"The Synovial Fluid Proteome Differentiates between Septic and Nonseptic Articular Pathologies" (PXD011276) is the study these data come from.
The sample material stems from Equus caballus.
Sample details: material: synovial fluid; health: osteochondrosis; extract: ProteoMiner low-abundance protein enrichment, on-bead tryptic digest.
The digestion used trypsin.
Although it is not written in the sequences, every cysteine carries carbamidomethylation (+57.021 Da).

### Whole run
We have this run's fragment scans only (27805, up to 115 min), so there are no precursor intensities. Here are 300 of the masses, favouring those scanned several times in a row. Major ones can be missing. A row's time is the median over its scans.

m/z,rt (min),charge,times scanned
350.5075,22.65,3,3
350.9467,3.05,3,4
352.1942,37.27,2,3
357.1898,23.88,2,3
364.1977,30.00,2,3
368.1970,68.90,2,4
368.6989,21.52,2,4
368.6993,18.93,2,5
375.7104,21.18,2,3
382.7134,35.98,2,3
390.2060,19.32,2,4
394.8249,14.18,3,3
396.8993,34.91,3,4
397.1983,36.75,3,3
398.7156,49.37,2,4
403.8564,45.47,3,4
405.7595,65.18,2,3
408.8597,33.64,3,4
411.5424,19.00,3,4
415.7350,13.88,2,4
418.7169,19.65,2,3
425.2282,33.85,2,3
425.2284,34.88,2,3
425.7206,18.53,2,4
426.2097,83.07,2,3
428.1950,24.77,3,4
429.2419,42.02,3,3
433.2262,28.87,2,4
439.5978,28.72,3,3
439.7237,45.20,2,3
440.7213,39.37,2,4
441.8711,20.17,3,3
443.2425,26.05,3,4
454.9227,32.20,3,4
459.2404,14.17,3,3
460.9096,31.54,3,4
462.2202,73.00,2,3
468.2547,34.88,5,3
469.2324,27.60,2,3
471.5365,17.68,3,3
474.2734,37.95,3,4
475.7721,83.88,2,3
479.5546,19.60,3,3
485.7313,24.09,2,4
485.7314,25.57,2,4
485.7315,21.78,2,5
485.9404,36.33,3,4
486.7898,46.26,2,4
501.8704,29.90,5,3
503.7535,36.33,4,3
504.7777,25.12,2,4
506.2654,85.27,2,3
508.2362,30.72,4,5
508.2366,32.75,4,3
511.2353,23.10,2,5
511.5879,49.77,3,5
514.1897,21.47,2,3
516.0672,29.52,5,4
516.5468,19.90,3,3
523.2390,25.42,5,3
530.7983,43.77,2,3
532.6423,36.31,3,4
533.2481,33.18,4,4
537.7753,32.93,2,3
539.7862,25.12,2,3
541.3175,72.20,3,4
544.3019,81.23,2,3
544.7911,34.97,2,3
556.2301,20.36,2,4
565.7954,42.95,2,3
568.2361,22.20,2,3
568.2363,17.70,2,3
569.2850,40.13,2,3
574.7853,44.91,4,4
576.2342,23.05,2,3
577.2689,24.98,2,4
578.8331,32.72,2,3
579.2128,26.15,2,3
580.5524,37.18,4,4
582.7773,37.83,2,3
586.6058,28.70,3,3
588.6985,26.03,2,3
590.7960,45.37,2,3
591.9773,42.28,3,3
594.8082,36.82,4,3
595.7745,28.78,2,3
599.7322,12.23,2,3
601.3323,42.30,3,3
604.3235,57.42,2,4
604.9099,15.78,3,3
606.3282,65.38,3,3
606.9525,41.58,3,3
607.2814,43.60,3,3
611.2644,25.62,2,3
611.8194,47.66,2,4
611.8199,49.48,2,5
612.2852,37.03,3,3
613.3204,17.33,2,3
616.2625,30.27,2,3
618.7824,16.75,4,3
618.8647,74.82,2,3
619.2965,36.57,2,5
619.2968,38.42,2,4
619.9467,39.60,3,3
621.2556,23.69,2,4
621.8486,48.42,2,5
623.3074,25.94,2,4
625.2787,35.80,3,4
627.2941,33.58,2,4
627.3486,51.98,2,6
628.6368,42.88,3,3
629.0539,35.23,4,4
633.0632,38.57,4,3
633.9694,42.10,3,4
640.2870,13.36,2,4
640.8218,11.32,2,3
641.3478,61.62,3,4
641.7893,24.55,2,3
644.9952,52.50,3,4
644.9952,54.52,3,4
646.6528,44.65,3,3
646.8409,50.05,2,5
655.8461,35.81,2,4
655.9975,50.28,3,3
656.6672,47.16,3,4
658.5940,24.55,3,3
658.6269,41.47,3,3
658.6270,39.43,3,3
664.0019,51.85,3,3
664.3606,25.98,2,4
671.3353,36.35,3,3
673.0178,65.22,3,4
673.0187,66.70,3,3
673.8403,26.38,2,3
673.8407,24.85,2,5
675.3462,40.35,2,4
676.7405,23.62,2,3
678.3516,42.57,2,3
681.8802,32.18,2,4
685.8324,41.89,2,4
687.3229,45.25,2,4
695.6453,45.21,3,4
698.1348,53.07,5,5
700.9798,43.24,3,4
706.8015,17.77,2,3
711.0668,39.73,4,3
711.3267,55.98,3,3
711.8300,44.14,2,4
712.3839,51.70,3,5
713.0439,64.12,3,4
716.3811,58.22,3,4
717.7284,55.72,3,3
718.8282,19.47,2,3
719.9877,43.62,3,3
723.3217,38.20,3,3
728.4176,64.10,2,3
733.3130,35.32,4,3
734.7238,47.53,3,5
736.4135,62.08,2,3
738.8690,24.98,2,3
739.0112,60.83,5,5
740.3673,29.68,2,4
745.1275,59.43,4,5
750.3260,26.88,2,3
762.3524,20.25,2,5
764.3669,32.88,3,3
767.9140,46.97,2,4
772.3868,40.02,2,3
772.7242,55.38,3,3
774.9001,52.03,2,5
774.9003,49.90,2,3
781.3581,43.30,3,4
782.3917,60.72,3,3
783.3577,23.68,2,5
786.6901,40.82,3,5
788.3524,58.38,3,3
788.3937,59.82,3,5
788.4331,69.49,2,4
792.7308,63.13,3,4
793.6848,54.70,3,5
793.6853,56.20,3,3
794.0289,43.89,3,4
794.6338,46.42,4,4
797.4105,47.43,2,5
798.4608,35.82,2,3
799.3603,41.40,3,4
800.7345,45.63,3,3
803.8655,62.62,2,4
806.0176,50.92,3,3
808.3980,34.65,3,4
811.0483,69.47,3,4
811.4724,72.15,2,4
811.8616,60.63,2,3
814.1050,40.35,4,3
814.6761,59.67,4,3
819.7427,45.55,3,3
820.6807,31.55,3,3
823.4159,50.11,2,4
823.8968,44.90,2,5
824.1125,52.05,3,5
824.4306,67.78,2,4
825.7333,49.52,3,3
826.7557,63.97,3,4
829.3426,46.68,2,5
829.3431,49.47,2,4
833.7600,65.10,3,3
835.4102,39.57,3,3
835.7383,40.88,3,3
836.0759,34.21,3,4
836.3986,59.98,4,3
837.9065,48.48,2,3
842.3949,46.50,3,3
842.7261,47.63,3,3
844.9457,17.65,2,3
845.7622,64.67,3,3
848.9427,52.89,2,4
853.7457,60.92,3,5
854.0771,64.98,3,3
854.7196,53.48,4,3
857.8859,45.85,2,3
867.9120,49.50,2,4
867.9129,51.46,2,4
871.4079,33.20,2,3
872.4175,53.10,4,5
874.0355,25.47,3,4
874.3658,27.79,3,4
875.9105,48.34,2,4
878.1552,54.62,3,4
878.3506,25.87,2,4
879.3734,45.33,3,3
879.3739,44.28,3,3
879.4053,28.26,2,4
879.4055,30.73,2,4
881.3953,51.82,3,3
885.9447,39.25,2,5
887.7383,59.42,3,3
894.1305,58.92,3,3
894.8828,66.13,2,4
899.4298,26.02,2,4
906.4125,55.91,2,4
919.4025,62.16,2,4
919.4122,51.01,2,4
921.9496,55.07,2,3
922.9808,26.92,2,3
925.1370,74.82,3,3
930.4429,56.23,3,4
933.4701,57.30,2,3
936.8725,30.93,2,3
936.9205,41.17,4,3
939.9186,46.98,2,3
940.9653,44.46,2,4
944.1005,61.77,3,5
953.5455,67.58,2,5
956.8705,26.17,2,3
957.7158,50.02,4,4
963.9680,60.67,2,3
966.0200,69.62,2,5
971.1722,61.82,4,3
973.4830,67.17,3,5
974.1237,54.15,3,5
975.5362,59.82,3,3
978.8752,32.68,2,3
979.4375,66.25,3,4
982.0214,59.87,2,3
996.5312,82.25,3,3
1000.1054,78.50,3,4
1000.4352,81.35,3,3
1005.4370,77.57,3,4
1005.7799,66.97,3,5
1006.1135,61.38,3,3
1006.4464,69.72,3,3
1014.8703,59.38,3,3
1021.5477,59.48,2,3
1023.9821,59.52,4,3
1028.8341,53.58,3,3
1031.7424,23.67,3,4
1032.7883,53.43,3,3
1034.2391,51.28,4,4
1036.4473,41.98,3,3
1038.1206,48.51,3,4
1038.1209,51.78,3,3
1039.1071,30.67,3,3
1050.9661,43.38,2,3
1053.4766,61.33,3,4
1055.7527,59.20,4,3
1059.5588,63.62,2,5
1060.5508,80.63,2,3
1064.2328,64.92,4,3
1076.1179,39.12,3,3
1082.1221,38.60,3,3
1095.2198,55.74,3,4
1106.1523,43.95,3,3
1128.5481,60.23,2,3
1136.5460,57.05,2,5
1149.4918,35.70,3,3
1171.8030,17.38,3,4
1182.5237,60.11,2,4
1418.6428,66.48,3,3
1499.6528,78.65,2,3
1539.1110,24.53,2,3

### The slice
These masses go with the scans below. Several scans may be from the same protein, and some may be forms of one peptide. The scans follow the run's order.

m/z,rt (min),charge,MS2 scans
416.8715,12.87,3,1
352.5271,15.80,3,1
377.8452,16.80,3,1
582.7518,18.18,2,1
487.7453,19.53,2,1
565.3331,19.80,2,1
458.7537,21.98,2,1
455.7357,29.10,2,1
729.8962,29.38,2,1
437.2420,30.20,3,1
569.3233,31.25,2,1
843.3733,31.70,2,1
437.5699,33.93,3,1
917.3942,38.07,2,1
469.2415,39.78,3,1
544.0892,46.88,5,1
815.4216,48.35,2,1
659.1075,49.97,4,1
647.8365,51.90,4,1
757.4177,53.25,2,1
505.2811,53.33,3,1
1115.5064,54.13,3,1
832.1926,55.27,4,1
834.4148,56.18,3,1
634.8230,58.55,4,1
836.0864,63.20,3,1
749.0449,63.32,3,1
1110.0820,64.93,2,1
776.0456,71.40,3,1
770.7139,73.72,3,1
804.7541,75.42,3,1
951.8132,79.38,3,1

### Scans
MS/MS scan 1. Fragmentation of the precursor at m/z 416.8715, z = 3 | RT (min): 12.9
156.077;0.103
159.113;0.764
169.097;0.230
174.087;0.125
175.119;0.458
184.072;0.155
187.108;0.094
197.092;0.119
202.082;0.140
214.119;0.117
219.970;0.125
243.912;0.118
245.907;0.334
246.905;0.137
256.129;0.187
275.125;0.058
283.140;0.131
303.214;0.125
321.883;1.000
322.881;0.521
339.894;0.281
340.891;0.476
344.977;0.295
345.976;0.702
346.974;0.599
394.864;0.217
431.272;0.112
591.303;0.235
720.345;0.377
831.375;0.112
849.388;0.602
Marked peaks: 849.388 (y6); 175.119 (y1); 720.345 (y5); 591.303 (y4); 283.140 (b3-H2O); 303.214 (y2); 197.092 (b2-NH3); 214.119 (b2); 831.375 (y6-H2O); 431.272 (y3)
Putative IDs: {"VNSVEECQKR": "very strong"}
Protein: Kallikrein B1 (KLKB1, A0A9L0S4R5)

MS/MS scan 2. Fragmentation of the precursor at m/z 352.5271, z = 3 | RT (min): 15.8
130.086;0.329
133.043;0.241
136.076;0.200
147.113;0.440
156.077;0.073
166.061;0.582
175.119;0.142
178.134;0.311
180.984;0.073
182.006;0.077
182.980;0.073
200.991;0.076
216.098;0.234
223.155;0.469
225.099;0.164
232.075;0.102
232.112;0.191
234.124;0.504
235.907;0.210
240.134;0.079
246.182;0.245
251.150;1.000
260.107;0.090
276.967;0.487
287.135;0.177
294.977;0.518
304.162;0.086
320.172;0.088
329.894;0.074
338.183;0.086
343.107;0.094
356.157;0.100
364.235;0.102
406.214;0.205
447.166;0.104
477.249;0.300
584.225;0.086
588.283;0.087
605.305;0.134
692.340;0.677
Marked peaks: 251.150 (b2); 692.340 (y6); 223.155 (a2); 147.113 (y1); 130.086 (y1-NH3); 133.043 (immonium C(cam)); 364.235 (b3); 240.134 (b4 2+)
Putative IDs: {"HLLDACKAK": "strong"}
Protein: Ankyrin repeat domain 34C (ANKRD34C, F6R3L8)

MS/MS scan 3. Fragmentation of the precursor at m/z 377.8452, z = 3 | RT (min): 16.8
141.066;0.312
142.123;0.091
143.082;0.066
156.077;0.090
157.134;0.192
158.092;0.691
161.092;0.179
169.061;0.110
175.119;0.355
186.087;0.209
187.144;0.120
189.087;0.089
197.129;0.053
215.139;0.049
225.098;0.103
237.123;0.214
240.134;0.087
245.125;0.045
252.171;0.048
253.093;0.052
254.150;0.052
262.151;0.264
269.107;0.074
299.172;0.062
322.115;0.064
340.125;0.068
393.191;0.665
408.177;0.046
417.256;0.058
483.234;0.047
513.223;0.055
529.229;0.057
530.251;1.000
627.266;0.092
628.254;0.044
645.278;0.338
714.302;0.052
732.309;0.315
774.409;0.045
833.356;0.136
Marked peaks: 530.251 (y4); 158.092 (a2); 393.191 (y3); 175.119 (y1); 645.278 (y5); 732.309 (y6); 262.151 (y2); 186.087 (b2); 161.092 (TS-CO internal); 833.356 (y7); 187.144 (IT-CO internal); 169.061 (b2-NH3); 225.098 (N[Deamidated]H-CO internal); 627.266 (y5-H2O); 189.087 (TS internal); 269.107 (HM internal); 340.125 (SN[Deamidated]H internal); 322.115 (SN[Deamidated]H-H2O internal); 299.172 (b3); 513.223 (y4-NH3); 197.129 (IT-H2O internal); 253.093 (N[Deamidated]H internal); 714.302 (y6-H2O); 215.139 (IT internal); 408.177 (y7-H2O 2+); 245.125 (y2-NH3); 628.254 (y5-NH3)
Putative IDs: {"NAITSN[Deamidated]HMSR": "very strong"}
Protein: Complement factor H (CFH, F6ZQ77)

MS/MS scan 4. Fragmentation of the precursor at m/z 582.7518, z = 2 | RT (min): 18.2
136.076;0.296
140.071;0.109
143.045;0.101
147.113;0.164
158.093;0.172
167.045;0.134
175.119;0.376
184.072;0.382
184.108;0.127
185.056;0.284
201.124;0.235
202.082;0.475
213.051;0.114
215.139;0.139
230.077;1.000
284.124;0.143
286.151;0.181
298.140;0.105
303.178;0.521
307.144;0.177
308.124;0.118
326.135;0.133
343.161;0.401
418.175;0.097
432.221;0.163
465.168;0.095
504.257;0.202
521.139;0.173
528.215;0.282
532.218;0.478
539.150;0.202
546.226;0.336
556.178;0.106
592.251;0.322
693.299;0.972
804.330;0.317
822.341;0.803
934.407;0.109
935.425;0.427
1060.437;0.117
Marked peaks: 230.077 (b2); 693.299 (y5); 822.341 (y6); 303.178 (y2); 202.082 (a2); 935.425 (y7); 343.161 (b3); 175.119 (y1); 592.251 (y4); 804.330 (y6-H2O); 286.151 (y2-NH3); 158.093 (y1-NH3); 432.221 (y3); 326.135 (b3-NH3); 213.051 (b2-NH3)
Putative IDs: {"NDLETCEQR": "very strong"}
Protein: Complement C5 (C5, A0A9L0RMF3)

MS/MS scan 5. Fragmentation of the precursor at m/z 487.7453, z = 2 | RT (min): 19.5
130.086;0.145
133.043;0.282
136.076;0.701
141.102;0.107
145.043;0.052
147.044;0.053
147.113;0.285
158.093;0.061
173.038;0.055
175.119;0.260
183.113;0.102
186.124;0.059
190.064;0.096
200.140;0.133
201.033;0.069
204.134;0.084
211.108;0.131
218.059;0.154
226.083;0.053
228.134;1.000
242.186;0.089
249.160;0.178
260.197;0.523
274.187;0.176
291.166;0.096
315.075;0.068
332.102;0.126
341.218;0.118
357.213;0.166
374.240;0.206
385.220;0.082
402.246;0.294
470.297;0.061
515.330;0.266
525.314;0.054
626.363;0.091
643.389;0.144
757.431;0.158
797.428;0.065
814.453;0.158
Marked peaks: 402.246 (y3); 133.043 (a1); 515.330 (y4); 175.119 (y1); 274.187 (y2); 757.431 (y6); 814.453 (y7); 218.059 (b2); 643.389 (y5); 332.102 (b3); 341.218 (LQV internal); 190.064 (a2); 626.363 (y5-NH3); 385.220 (y3-NH3); 315.075 (b3-NH3); 797.428 (y7-NH3); 158.093 (y1-NH3)
Putative IDs: {"CGNQLQVR": "very strong"}
Protein: Complement C5 (C5, A0A9L0RMF3)

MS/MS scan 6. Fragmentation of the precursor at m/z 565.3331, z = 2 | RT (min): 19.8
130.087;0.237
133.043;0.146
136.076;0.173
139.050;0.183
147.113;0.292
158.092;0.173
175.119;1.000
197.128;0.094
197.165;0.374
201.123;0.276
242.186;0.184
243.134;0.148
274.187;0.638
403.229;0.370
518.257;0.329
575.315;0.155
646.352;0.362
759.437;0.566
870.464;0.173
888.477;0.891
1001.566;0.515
Marked peaks: 175.119 (y1); 888.477 (y7); 274.187 (y2); 759.437 (y6); 1001.566 (y8); 403.229 (y3); 646.352 (y5); 518.257 (y4); 242.186 (b2); 870.464 (y7-H2O); 158.092 (y1-NH3); 243.134 (IE internal)
Putative IDs: {"KIELKDEVR": "very strong"}
Protein: Apolipoprotein B (APOB, A0A3Q2HRX3)

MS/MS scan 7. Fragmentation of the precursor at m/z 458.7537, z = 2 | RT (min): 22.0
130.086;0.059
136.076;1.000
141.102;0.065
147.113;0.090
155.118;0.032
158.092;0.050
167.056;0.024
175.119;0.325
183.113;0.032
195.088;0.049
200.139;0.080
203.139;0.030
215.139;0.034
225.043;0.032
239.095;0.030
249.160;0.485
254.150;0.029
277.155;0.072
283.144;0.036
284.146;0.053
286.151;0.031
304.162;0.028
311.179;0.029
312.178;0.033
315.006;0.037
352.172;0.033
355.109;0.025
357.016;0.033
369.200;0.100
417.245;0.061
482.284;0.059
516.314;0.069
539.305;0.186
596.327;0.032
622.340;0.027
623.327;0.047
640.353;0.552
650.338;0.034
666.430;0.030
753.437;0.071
Marked peaks: 136.076 (immonium Y); 640.353 (y6); 249.160 (a2); 175.119 (y1); 539.305 (y5); 369.200 (y3); 277.155 (b2); 753.437 (y7); 482.284 (y4); 158.092 (y1-NH3); 195.088 (GH internal); 623.327 (y6-NH3); 215.139 (LT internal); 312.178 (y2); 352.172 (y3-NH3); 622.340 (y6-H2O)
Putative IDs: {"YLTGLGHR": "very strong"}
Protein: Beta-defensin 1 (DEFB1, A0A3Q2KP77)

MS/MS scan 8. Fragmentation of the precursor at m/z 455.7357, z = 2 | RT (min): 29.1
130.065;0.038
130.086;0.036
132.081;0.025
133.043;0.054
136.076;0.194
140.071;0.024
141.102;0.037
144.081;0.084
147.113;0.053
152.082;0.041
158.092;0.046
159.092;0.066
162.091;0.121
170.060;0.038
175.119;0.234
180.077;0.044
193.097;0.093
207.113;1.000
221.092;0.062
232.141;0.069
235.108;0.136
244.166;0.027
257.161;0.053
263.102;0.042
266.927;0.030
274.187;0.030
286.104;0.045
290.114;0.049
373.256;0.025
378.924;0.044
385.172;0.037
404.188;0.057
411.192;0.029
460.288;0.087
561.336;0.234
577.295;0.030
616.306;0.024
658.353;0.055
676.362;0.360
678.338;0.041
Marked peaks: 207.113 (a2); 676.362 (y6); 175.119 (y1); 561.336 (y5); 235.108 (b2); 460.288 (y4); 658.353 (y6-H2O); 257.161 (y2-NH3); 158.092 (y1-NH3); 263.102 (FD internal); 274.187 (y2); 373.256 (y3)
Putative IDs: {"SFDTSVVR": "very strong"}
Protein: Renin receptor (ATP6AP2, A0A9L0TF38)

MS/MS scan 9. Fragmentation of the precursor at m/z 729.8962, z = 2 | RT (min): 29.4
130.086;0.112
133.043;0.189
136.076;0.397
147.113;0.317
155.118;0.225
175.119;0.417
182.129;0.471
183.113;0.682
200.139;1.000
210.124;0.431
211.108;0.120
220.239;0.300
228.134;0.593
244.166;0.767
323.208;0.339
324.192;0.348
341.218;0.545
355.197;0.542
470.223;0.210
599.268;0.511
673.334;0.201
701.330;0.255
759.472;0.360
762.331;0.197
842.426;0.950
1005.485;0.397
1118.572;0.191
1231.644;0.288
Marked peaks: 200.139 (a2); 842.426 (y7); 244.166 (y2); 228.134 (b2); 341.218 (b3); 355.197 (y3-H2O); 599.268 (PEKDE internal); 210.124 (b2-H2O); 136.076 (immonium Y); 1005.485 (y8); 324.192 (b3-NH3); 323.208 (b3-H2O); 147.113 (y1); 1231.644 (y10); 470.223 (y4-H2O); 1118.572 (y9); 211.108 (b2-NH3); 130.086 (y1-NH3)
Putative IDs: {"QVLLYPEKDEPK": "very strong"}
Protein: Apolipoprotein B (APOB, A0A3Q2HRX3)

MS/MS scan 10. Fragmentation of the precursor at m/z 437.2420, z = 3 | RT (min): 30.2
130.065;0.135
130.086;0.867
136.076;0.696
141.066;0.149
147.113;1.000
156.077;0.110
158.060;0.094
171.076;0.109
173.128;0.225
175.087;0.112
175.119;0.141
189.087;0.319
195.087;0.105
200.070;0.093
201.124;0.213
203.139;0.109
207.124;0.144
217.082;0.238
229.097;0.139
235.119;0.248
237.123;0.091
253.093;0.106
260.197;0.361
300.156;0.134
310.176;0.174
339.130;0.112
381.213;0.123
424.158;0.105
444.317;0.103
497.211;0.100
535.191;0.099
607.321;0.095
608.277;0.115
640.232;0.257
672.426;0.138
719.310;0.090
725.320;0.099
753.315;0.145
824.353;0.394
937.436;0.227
Marked peaks: 147.113 (y1); 130.086 (y1-NH3); 260.197 (y2); 937.436 (b9); 173.128 (a2); 201.124 (b2); 753.315 (b7); 672.426 (y6); 300.156 (DIA internal); 424.158 (NGHD internal); 444.317 (y4); 725.320 (a7)
Putative IDs: {"ISENGHDIALIK": "very strong"}
Protein: Kallikrein B1 (KLKB1, A0A9L0S4R5)

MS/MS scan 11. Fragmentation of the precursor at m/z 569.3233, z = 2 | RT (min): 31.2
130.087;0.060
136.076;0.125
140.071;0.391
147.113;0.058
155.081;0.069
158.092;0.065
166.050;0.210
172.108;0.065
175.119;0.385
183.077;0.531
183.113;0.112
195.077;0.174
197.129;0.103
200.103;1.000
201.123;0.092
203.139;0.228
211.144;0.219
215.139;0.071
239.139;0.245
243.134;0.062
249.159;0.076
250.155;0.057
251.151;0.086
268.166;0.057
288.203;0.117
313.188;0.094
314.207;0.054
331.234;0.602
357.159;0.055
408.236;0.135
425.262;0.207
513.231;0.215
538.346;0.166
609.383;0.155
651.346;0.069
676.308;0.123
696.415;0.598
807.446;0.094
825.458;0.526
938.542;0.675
Marked peaks: 200.103 (b2); 938.542 (y8); 696.415 (y6); 183.077 (b2-NH3); 825.458 (y7); 175.119 (y1); 425.262 (y3); 538.346 (y4); 609.383 (y5); 408.236 (y3-NH3); 288.203 (y2); 807.446 (y7-H2O); 313.188 (b3); 251.151 (LH internal); 215.139 (LE-CO internal); 172.108 (a2); 158.092 (y1-NH3); 243.134 (LE internal)
Putative IDs: {"AQLESALHLR": "very strong"}
Protein: Serpin family A member 10 (SERPINA10, A0A5F5Q4D2)

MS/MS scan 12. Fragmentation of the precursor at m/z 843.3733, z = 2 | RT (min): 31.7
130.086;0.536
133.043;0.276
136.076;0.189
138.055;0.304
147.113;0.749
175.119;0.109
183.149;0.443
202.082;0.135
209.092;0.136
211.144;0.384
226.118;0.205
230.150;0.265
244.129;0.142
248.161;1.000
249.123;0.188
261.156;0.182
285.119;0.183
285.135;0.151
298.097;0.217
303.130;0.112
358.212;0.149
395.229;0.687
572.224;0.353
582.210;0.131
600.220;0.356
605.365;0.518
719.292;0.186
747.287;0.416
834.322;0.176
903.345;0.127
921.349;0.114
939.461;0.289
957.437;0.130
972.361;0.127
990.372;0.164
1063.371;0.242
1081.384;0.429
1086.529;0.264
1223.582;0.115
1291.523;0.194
Marked peaks: 248.161 (y2); 147.113 (y1); 395.229 (y3); 130.086 (y1-NH3); 605.365 (y5); 183.149 (PL-CO internal); 1081.384 (b10); 747.287 (b7); 211.144 (PL internal); 600.220 (b6); 572.224 (a6); 939.461 (y8); 133.043 (immonium C(cam)); 230.150 (y2-H2O); 1086.529 (y9); 1063.371 (b10-H2O); 298.097 (CH internal); 1291.523 (b12); 249.123 (FT internal); 719.292 (a7); 285.119 (b4-H2O); 834.322 (b8); 285.135 (HF internal); 358.212 (PLF internal); 202.082 (b3); 582.210 (b6-H2O); 903.345 (b9-H2O); 1223.582 (y10); 921.349 (b9); 303.130 (b4)
Putative IDs: {"SGGTCHFSSCPLFTK": "very strong"}
Protein: Beta-defensin 1 (DEFB1, A0A3Q2KP77)

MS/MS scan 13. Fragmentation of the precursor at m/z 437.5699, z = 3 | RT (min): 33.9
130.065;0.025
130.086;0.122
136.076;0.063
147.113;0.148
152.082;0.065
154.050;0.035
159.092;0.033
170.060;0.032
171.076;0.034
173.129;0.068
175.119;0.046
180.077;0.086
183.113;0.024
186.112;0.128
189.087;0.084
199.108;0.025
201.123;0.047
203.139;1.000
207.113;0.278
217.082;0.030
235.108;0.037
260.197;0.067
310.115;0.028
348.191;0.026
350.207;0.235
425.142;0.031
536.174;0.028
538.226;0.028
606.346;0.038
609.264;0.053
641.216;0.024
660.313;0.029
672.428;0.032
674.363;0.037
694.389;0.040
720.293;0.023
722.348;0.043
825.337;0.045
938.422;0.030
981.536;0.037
Compared with scan 10, the neutral mass is about 0.98 Da heavier. The peaks in common include scan 10's b2, y1, y2 and y6. Moved by the same mass: that scan's b9 to 938.422.
Marked peaks: 147.113 (y1); 130.086 (y1-NH3); 173.129 (a2); 260.197 (y2); 201.123 (b2); 981.536 (y9); 672.428 (y6); 938.422 (b9); 183.113 (b2-H2O)
Putative IDs: {"ISEN[Deamidated]GHDIALIK": "strong"}
Protein: Kallikrein B1 (KLKB1, A0A9L0S4R5)

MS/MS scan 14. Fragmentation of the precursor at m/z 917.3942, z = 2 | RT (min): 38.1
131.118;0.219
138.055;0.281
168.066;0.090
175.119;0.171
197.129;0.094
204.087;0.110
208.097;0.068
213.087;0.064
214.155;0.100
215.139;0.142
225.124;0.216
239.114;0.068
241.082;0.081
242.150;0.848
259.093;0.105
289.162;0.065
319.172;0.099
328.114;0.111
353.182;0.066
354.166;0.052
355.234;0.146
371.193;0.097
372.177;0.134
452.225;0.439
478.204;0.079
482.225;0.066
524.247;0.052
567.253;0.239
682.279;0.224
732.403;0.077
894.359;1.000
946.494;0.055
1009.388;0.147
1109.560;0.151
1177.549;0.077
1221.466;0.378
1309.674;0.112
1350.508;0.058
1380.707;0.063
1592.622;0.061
Marked peaks: 894.359 (y8); 242.150 (b2); 452.225 (y4); 1221.466 (y11); 567.253 (y5); 682.279 (y6); 225.124 (b2-NH3); 175.119 (y1); 1009.388 (y9); 355.234 (b3); 372.177 (LEE internal); 328.114 (PDD internal); 259.093 (EE internal); 214.155 (a2); 371.193 (QLE internal); 241.082 (EE-H2O internal); 353.182 (QLE-H2O internal); 289.162 (y3); 213.087 (PD internal); 1592.622 (y14); 1350.508 (y12); 354.166 (LEE-H2O internal)
Putative IDs: {"IQLEEPDDPDDDYGGR": "very strong"}
Protein: Calpain-1 catalytic subunit (CAPN1, A0A9L0T9Z7)

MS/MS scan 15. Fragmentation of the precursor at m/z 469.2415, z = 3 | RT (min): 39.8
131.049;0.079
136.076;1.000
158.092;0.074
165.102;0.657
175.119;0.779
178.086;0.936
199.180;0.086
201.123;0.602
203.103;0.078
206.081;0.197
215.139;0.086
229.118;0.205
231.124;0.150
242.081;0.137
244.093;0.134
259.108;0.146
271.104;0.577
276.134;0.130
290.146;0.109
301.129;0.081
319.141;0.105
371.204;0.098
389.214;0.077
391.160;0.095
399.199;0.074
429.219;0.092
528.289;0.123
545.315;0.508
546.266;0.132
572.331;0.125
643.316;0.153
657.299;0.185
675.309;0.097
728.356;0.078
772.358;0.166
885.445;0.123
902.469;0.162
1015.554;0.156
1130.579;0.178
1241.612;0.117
Marked peaks: 175.119 (y1); 545.315 (y4); 1130.579 (y9); 772.358 (y6-NH3); 902.469 (y7); 1015.554 (y8); 643.316 (y5-NH3); 259.108 (b2-NH3); 276.134 (b2); 528.289 (y4-NH3); 885.445 (y7-NH3); 1241.612 (y10-NH3); 290.146 (y2); 371.204 (DVR internal); 391.160 (b3); 429.219 (y3-NH3); 728.356 (b6-H2O); 158.092 (y1-NH3)
Putative IDs: {"FQDILEDVRDR": "very strong"}
Protein: Apolipoprotein B (APOB, A0A3Q2HRX3)

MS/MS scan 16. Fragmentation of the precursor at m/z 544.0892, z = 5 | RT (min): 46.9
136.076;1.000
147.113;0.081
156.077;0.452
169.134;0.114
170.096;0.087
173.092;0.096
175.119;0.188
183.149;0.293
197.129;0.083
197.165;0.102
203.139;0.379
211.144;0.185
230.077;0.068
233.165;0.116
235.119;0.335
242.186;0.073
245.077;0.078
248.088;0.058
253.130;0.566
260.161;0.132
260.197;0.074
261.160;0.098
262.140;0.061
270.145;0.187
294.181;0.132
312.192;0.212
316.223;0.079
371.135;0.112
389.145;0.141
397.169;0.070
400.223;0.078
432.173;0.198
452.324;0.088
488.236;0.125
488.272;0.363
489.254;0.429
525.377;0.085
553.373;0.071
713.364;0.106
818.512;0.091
Marked peaks: 136.076 (immonium Y); 253.130 (y2); 156.077 (y1); 235.119 (y2-H2O); 312.192 (PIT internal); 294.181 (PIT-H2O internal); 713.364 (y6); 452.324 (b4); 525.377 (a5); 242.186 (b2); 553.373 (b5)
Putative IDs: {"KIPITYDNGFLFIHTDKPVYTPH": "strong"}
Protein: Complement C5 (C5, A0A9L0RMF3)

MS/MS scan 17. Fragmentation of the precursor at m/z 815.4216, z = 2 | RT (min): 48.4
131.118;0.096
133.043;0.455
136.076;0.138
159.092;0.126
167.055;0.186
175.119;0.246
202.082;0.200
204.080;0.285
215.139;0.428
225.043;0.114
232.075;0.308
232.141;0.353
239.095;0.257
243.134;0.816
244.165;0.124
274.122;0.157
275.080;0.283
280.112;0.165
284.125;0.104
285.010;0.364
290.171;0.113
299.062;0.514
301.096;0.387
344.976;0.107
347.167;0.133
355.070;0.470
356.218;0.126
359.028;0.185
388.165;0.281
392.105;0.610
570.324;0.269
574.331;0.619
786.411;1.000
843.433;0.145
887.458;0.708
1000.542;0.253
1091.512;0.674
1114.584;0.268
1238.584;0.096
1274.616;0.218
Marked peaks: 786.411 (y7); 243.134 (b2); 887.458 (y8); 574.331 (y5); 133.043 (immonium C(cam)); 215.139 (a2); 388.165 (ICN internal); 1114.584 (y10); 1000.542 (y9); 175.119 (y1); 1274.616 (y11); 356.218 (b3); 284.125 (PDA internal)
Putative IDs: {"LEICNLTPDALQSR": "strong"}
Protein: Calpain-1 catalytic subunit (CAPN1, A0A9L0T9Z7)

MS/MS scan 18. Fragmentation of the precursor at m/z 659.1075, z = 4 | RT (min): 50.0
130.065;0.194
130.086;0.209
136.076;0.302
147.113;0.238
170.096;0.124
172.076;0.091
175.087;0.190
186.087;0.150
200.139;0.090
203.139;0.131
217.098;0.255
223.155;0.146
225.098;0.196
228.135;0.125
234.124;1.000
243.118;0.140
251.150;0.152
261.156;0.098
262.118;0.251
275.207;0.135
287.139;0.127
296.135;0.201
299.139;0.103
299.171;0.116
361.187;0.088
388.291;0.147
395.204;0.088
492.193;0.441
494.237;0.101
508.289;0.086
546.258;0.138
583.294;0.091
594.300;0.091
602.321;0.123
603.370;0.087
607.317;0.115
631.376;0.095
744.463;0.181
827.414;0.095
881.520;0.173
Marked peaks: 234.124 (a2); 262.118 (b2); 147.113 (y1); 130.086 (y1-NH3); 296.135 (ASH internal); 744.463 (y6); 881.520 (y7); 388.291 (y3); 275.207 (y2); 299.171 (IAN internal); 494.237 (HIQD internal); 631.376 (y5); 361.187 (b3); 395.204 (VASH internal)
Putative IDs: {"NFVASHIANILNSEELHIQDLKK": "strong"}
Protein: Apolipoprotein B (APOB, A0A3Q2HRX3)

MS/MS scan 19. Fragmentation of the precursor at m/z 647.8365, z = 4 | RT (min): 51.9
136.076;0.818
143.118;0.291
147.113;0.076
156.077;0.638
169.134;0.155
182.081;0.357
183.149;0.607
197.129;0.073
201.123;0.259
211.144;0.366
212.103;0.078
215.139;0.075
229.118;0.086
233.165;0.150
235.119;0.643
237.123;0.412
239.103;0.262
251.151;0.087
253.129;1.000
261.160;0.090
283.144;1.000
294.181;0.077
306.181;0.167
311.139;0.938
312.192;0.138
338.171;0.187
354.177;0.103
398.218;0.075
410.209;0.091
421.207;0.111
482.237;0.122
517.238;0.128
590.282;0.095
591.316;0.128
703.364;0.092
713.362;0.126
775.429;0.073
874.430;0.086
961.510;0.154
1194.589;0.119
Relative to scan 16, the neutral mass is about 128.09 Da lighter. Recurring here: scan 16's y1, y2 and y6.
Marked peaks: 253.129 (y2); 136.076 (immonium Y); 235.119 (y2-H2O); 156.077 (y1); 183.149 (a2); 211.144 (b2); 312.192 (PIT internal); 591.316 (y15 3+); 517.238 (y4); 713.362 (y6); 482.237 (HTDK internal); 1194.589 (y10); 354.177 (y3); 590.282 (PITYD internal); 703.364 (b6); 874.430 (b8); 294.181 (PIT-H2O internal); 398.218 (FIH internal)
Putative IDs: {"IPITYDNGFLFIHTDKPVYTPH": "strong"}
Protein: Complement C5 (C5, A0A9L0RMF3)

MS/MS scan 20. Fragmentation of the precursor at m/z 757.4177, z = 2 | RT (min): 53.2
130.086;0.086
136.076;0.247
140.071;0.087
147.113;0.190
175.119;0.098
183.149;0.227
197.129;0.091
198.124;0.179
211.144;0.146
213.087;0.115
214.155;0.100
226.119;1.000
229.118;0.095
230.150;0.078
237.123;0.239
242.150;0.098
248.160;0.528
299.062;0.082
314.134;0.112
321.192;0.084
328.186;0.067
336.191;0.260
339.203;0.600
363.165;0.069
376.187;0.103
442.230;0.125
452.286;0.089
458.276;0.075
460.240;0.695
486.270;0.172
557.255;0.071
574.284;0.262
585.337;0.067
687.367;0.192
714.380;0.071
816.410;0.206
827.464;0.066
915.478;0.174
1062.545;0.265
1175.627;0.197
Marked peaks: 226.119 (PQ internal); 460.240 (y4); 339.203 (b3); 248.160 (y2); 1062.545 (y9); 574.284 (y5); 183.149 (a2); 816.410 (y7); 1175.627 (y10); 687.367 (y6); 147.113 (y1); 198.124 (PQ-CO internal); 915.478 (y8); 486.270 (PQLF internal); 211.144 (b2); 442.230 (y4-H2O); 213.087 (PD internal); 314.134 (PDT internal); 376.187 (FVE internal); 214.155 (QL-CO internal); 242.150 (QL internal); 229.118 (VE internal); 452.286 (b4); 130.086 (y1-NH3); 321.192 (b3-H2O); 230.150 (y2-H2O); 557.255 (y5-NH3); 714.380 (PQLFVE internal); 585.337 (PQLFV internal); 827.464 (b7)
Putative IDs: {"IPQLFVEINPDTK": "very strong"}
Protein: Serpin family A member 10 (SERPINA10, A0A5F5Q4D2)

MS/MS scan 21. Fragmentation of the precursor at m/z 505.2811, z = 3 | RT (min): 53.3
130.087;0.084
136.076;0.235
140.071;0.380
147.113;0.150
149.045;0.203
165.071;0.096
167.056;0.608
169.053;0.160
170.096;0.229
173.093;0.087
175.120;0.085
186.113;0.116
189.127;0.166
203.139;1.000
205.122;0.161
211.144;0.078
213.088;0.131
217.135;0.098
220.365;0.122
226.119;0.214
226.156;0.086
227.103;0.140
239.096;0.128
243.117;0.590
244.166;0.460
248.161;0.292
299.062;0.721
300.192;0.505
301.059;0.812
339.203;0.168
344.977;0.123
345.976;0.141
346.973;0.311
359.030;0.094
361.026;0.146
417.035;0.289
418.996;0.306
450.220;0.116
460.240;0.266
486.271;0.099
Same neutral mass as scan 20, in a different charge state and at about the same time. The peaks in common include scan 20's b2, b3, y1, y2 and y4.
Marked peaks: 248.161 (y2); 460.240 (y4); 339.203 (b3); 147.113 (y1); 173.093 (y3-H2O 2+); 130.087 (y1-NH3); 211.144 (b2)
Putative IDs: {"IPQLFVEINPDTK": "strong"}
Protein: Serpin family A member 10 (SERPINA10, A0A5F5Q4D2)

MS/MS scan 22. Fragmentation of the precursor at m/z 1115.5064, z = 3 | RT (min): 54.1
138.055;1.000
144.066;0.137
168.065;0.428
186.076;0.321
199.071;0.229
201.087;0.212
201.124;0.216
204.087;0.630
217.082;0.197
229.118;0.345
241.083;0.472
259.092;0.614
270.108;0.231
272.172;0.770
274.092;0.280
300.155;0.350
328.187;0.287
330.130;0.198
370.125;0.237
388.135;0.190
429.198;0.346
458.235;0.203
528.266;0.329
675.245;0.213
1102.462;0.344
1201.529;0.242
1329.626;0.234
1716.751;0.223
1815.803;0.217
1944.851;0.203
Marked peaks: 272.172 (y2); 300.155 (VEA internal); 429.198 (VEAE internal); 1102.462 (y9); 328.187 (EVV internal); 1201.529 (y10); 370.125 (EEE-H2O internal); 1329.626 (y11); 270.108 (b3-H2O); 1716.751 (y14); 675.245 (b6); 1944.851 (y16); 458.235 (y4); 330.130 (EAE internal); 388.135 (EEE internal)
Putative IDs: {"ASEEEEVVEAEVVEVEEEKVQEEEEGEPR": "strong"}
Protein: Serpin family A member 10 (SERPINA10, A0A5F5Q4D2)

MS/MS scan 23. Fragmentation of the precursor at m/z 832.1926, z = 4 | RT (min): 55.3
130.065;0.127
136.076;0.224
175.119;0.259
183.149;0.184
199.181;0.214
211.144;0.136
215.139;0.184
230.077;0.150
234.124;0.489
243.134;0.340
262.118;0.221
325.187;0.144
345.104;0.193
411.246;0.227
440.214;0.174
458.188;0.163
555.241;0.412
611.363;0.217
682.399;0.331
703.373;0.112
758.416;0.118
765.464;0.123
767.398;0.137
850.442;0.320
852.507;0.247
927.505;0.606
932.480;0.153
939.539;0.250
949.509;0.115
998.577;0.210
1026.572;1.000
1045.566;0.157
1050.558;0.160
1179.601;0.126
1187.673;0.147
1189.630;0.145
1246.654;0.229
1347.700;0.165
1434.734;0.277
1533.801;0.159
Marked peaks: 1026.572 (b9); 927.505 (b8); 234.124 (a2); 555.241 (PLNDD internal); 243.134 (LE internal); 682.399 (y6); 1434.734 (y14); 175.119 (y1); 939.539 (y9); 852.507 (y8); 1246.654 (y12); 411.246 (y3); 136.076 (immonium Y); 262.118 (b2); 611.363 (y5); 998.577 (a9); 345.104 (NDD internal); 215.139 (LE-CO internal); 183.149 (PL-CO internal); 440.214 (PLND internal); 1347.700 (y13); 458.188 (LNDD internal); 1533.801 (y15); 230.077 (ND internal); 1189.630 (y11); 325.187 (PLN internal); 767.398 (y15 2+); 211.144 (PL internal)
Putative IDs: {"NFIGRPLEVPLNDDLVVSTGYSSGLATVHVR": "strong"}
Protein: Complement C5 (C5, A0A9L0RMF3)

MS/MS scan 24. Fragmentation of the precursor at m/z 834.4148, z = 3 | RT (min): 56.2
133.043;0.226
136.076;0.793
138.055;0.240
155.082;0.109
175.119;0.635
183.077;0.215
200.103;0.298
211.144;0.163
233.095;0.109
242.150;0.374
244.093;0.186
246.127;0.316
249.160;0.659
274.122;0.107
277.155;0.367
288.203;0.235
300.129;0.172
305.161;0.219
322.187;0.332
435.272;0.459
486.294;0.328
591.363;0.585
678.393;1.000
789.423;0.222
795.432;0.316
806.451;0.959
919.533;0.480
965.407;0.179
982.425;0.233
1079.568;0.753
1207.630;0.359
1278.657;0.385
Marked peaks: 678.393 (y6); 806.451 (y7); 136.076 (immonium Y); 1079.568 (y9); 249.160 (a2); 175.119 (y1); 591.363 (y5); 919.533 (y8); 435.272 (y3); 1278.657 (y11); 242.150 (QL internal); 277.155 (b2); 1207.630 (y10); 322.187 (y2); 246.127 (CL-CO internal); 200.103 (QA internal); 982.425 (b8); 133.043 (immonium C(cam)); 789.423 (y7-NH3); 305.161 (y2-NH3); 244.093 (DQ internal); 965.407 (b8-NH3); 300.129 (GQN internal); 274.122 (CL internal)
Putative IDs: {"YLGQNYDQLQAQCLQSGVLFR": "very strong"}
Protein: Calpain-1 catalytic subunit (CAPN1, A0A9L0T9Z7)

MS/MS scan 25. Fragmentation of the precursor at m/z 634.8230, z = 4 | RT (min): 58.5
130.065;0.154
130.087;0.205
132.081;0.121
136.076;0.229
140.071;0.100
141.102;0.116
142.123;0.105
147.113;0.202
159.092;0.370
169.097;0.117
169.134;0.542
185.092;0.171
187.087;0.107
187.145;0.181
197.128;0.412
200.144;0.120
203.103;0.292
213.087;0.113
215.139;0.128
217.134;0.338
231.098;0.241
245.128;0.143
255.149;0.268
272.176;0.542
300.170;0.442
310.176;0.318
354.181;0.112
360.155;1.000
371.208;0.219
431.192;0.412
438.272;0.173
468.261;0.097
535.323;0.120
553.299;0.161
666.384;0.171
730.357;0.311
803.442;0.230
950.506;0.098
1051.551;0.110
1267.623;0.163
Marked peaks: 360.155 (PFD internal); 272.176 (a2); 169.134 (PV-CO internal); 300.170 (b2); 431.192 (APFD internal); 197.128 (PV internal); 159.092 (immonium W); 217.134 (PF-CO internal); 310.176 (y2); 730.357 (b6); 203.103 (TE-CO internal); 231.098 (TE internal); 803.442 (y6); 136.076 (immonium Y); 371.208 (b3); 130.087 (y1-NH3); 147.113 (y1); 187.145 (LT-CO internal); 438.272 (y3); 666.384 (y5); 185.092 (DP-CO internal); 1267.623 (y10); 553.299 (y4); 245.128 (PF internal); 215.139 (LT internal); 169.097 (AP internal); 141.102 (AP-CO internal); 213.087 (DP internal); 1051.551 (y8); 950.506 (y7); 468.261 (b4)
Putative IDs: {"WLAPFDPVLTETDTFHLDKYK": "very strong"}
Protein: Serpin family A member 10 (SERPINA10, A0A5F5Q4D2)

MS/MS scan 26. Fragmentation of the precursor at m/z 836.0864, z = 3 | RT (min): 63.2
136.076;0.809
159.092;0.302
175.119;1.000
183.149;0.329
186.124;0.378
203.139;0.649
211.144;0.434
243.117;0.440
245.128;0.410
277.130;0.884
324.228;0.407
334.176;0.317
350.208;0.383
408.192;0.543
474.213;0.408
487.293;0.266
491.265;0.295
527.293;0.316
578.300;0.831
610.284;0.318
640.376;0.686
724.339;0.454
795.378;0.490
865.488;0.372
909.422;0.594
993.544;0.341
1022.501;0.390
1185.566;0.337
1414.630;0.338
Marked peaks: 175.119 (y1); 136.076 (immonium Y); 640.376 (b6); 909.422 (y7); 795.378 (y6); 724.339 (y5); 211.144 (LP internal); 1022.501 (y8); 865.488 (b8); 993.544 (b9); 1414.630 (y11); 1185.566 (y9); 183.149 (LP-CO internal); 527.293 (b5); 159.092 (immonium W)
Putative IDs: {"AALDRLPQQVNDYLNAFSWER": "very strong"}
Protein: Apolipoprotein B (APOB, A0A3Q2HRX3)

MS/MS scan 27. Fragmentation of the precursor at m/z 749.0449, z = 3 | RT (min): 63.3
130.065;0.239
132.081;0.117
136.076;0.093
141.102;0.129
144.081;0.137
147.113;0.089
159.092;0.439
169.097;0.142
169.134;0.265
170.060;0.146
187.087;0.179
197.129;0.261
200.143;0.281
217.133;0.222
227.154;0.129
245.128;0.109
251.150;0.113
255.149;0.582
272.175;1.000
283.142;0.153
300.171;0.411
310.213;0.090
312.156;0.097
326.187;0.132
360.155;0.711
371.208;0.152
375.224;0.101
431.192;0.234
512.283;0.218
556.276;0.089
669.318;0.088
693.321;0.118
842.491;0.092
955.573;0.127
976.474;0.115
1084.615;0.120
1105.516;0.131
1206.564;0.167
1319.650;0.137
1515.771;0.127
Compared with scan 25, the neutral mass is about 291.15 Da lighter. Shared peaks include that scan's b2, b3 and y1. Shifted by that mass: that scan's y5 to 375.224 (y3 here), y6 to 512.283 (y4 here), y10 to 976.474 (y8 here).
Marked peaks: 272.175 (a2); 360.155 (PFD internal); 159.092 (immonium W); 300.171 (b2); 431.192 (APFD internal); 512.283 (y4); 1206.564 (y10); 371.208 (b3); 1319.650 (y11); 1105.516 (y9); 1515.771 (y13); 976.474 (y8); 375.224 (y3); 312.156 (DPV internal); 310.213 (PVL internal); 556.276 (PFDPV internal); 147.113 (y1)
Putative IDs: {"WLAPFDPVLTETDTFHLDK": "very strong"}
Protein: Serpin family A member 10 (SERPINA10, A0A5F5Q4D2)

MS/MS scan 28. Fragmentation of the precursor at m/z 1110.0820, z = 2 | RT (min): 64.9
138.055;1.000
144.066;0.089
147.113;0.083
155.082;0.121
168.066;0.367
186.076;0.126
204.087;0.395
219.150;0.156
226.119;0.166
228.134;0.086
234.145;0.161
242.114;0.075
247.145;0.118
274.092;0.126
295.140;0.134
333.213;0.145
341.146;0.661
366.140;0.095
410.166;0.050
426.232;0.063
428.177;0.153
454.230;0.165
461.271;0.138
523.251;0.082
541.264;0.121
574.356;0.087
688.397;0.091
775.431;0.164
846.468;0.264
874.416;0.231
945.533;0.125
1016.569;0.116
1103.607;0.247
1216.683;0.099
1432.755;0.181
Marked peaks: 341.146 (PGAD internal); 846.468 (y8); 1103.607 (y11); 1432.755 (y14); 226.119 (PGA internal); 454.230 (PGADL internal); 775.431 (y7); 234.145 (y2); 219.150 (a2); 333.213 (y3); 461.271 (y4); 945.533 (y9); 541.264 (PGADLS internal); 247.145 (b2); 1016.569 (y10); 1216.683 (y12); 688.397 (y6); 574.356 (y5); 147.113 (y1); 242.114 (SPG internal)
Putative IDs: {"VFSPGADLSELSAVASNLQVSK": "very strong"}
Protein: Serpin family A member 10 (SERPINA10, A0A5F5Q4D2)

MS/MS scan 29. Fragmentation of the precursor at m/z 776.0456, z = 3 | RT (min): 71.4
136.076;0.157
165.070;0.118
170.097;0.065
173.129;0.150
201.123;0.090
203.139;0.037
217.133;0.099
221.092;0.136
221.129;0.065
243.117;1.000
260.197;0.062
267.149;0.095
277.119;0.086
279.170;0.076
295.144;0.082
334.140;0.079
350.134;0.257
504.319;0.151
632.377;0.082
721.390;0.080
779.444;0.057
Marked peaks: 504.319 (y4); 173.129 (a2); 201.123 (b2); 632.377 (y6); 260.197 (y2); 779.444 (y7)
Putative IDs: {"TVM[Oxidation]WDHGDELFSLFGAPFLK": "strong"}
Protein: Carboxylic ester hydrolase (LOC100050685, A0A9L0SFT5)

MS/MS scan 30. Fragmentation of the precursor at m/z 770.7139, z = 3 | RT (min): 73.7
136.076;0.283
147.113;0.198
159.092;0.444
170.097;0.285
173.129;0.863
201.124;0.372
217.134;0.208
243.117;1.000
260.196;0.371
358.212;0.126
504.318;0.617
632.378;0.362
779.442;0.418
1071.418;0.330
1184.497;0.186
Compared with scan 29, this peptide measures about 16.00 Da lighter. The peaks in common include scan 29's b2, y2, y4, y6 and y7.
Marked peaks: 173.129 (a2); 504.318 (y4); 159.092 (immonium W); 779.442 (y7); 201.124 (b2); 260.196 (y2); 632.378 (y6); 1071.418 (b9); 147.113 (y1); 1184.497 (b10); 358.212 (PFL internal)
Putative IDs: {"TVMWDHGDELFSLFGAPFLK": "strong"}
Protein: Carboxylic ester hydrolase (LOC100050685, A0A9L0SFT5)

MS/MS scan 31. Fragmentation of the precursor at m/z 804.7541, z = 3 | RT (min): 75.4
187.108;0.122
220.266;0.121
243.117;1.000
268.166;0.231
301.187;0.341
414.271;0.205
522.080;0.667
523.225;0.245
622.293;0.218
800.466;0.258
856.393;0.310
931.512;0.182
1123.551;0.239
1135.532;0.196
Marked peaks: 301.187 (y3); 856.393 (b8); 800.466 (y8); 523.225 (b5); 1123.551 (b11); 268.166 (PLG internal); 622.293 (b6); 414.271 (y4); 931.512 (y9)
Putative IDs: {"HDGNVVFSPLGLSSAMAALMLGPK": "strong"}
Protein: Serpin family A member 10 (SERPINA10, A0A5F5Q4D2)

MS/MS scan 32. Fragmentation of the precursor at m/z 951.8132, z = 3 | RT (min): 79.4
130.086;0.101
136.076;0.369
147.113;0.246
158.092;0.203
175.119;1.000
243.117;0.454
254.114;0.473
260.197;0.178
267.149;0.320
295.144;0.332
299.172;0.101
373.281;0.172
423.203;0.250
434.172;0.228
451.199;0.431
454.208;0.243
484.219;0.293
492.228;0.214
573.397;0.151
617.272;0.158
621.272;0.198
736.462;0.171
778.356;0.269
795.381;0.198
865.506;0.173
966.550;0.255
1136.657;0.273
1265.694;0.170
Marked peaks: 136.076 (immonium Y); 1136.657 (y10); 966.550 (y8); 147.113 (y1); 260.197 (y2); 865.506 (y7); 373.281 (y3); 736.462 (y6); 1265.694 (y11); 573.397 (y5); 299.172 (INA internal); 130.086 (y1-NH3)
Putative IDs: {"YGGGFYSTQDTINAIEGLTEYSLLIK": "strong"}
Protein: Complement C5 (C5, A0A9L0RMF3)

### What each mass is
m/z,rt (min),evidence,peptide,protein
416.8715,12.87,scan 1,VNSVEECQKR,KLKB1
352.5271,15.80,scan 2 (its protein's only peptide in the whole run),HLLDACKAK,ANKRD34C (rests on one peptide)
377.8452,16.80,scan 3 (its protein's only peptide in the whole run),NAITSN[Deamidated]HMSR,CFH (rests on one peptide)
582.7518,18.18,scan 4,NDLETCEQR,Complement C5 (A0A9L0RMF3)
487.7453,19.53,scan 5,CGNQLQVR,Complement C5 (A0A9L0RMF3)
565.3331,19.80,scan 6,KIELKDEVR,APOB
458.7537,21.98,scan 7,YLTGLGHR,DEFB1
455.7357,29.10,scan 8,SFDTSVVR,ATP6AP2
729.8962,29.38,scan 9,QVLLYPEKDEPK,APOB
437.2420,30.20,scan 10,ISENGHDIALIK,KLKB1
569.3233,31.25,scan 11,AQLESALHLR,SERPINA10
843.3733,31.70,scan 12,SGGTCHFSSCPLFTK,DEFB1
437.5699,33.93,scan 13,ISEN[Deamidated]GHDIALIK,KLKB1
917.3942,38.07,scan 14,IQLEEPDDPDDDYGGR,CAPN1
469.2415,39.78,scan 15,FQDILEDVRDR,APOB
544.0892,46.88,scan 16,KIPITYDNGFLFIHTDKPVYTPH,Complement C5 (A0A9L0RMF3)
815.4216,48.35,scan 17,LEICNLTPDALQSR,CAPN1
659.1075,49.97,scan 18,NFVASHIANILNSEELHIQDLKK,APOB
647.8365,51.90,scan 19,IPITYDNGFLFIHTDKPVYTPH,Complement C5 (A0A9L0RMF3)
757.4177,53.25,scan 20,IPQLFVEINPDTK,SERPINA10
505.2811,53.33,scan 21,IPQLFVEINPDTK,SERPINA10
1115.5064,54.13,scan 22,ASEEEEVVEAEVVEVEEEKVQEEEEGEPR,SERPINA10
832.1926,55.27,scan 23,NFIGRPLEVPLNDDLVVSTGYSSGLATVHVR,Complement C5 (A0A9L0RMF3)
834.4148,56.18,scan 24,YLGQNYDQLQAQCLQSGVLFR,CAPN1
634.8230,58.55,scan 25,WLAPFDPVLTETDTFHLDKYK,SERPINA10
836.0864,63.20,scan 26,AALDRLPQQVNDYLNAFSWER,APOB
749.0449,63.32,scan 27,WLAPFDPVLTETDTFHLDK,SERPINA10
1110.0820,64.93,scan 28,VFSPGADLSELSAVASNLQVSK,SERPINA10
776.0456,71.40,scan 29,TVM[Oxidation]WDHGDELFSLFGAPFLK,Carboxylic ester hydrolase (A0A9L0SFT5)
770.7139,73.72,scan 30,TVMWDHGDELFSLFGAPFLK,Carboxylic ester hydrolase (A0A9L0SFT5)
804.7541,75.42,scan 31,HDGNVVFSPLGLSSAMAALMLGPK,SERPINA10
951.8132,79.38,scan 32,YGGGFYSTQDTINAIEGLTEYSLLIK,Complement C5 (A0A9L0RMF3)

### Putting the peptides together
- Scans 1, 10 and 13: 2 peptides of Kallikrein B1 (KLKB1, A0A9L0S4R5). These scans cover residues 131-140 and 477-488 of its 637 residues.
- Scans 4, 5, 16, 19, 23 and 32: 6 peptides of Complement C5 (C5, A0A9L0RMF3). These scans cover residues 116-138, 567-574, 706-714, 1280-1305 and 1332-1362 of its 1679 residues.
- Scans 6, 9, 15, 18 and 26: 5 peptides of Apolipoprotein B (APOB, A0A3Q2HRX3). These scans cover residues 135-146, 528-536, 586-608, 2107-2127 and 2507-2517 of its 4562 residues.
- Scans 7 and 12: 2 peptides of Beta-defensin 1 (DEFB1, A0A3Q2KP77). These scans cover residues 24-31 and 40-54 of its 68 residues.
- Scans 11, 20, 21, 22, 25, 27, 28 and 31: 7 peptides of Serpin family A member 10 (SERPINA10, A0A5F5Q4D2). These scans cover residues 71-99, 126-149, 154-163, 249-261, 274-294 and 392-413 of its 476 residues.
- Scans 14, 17 and 24: 3 peptides of Calpain-1 catalytic subunit (CAPN1, A0A9L0T9Z7). These scans cover residues 51-71, 362-375 and 413-428 of its 729 residues.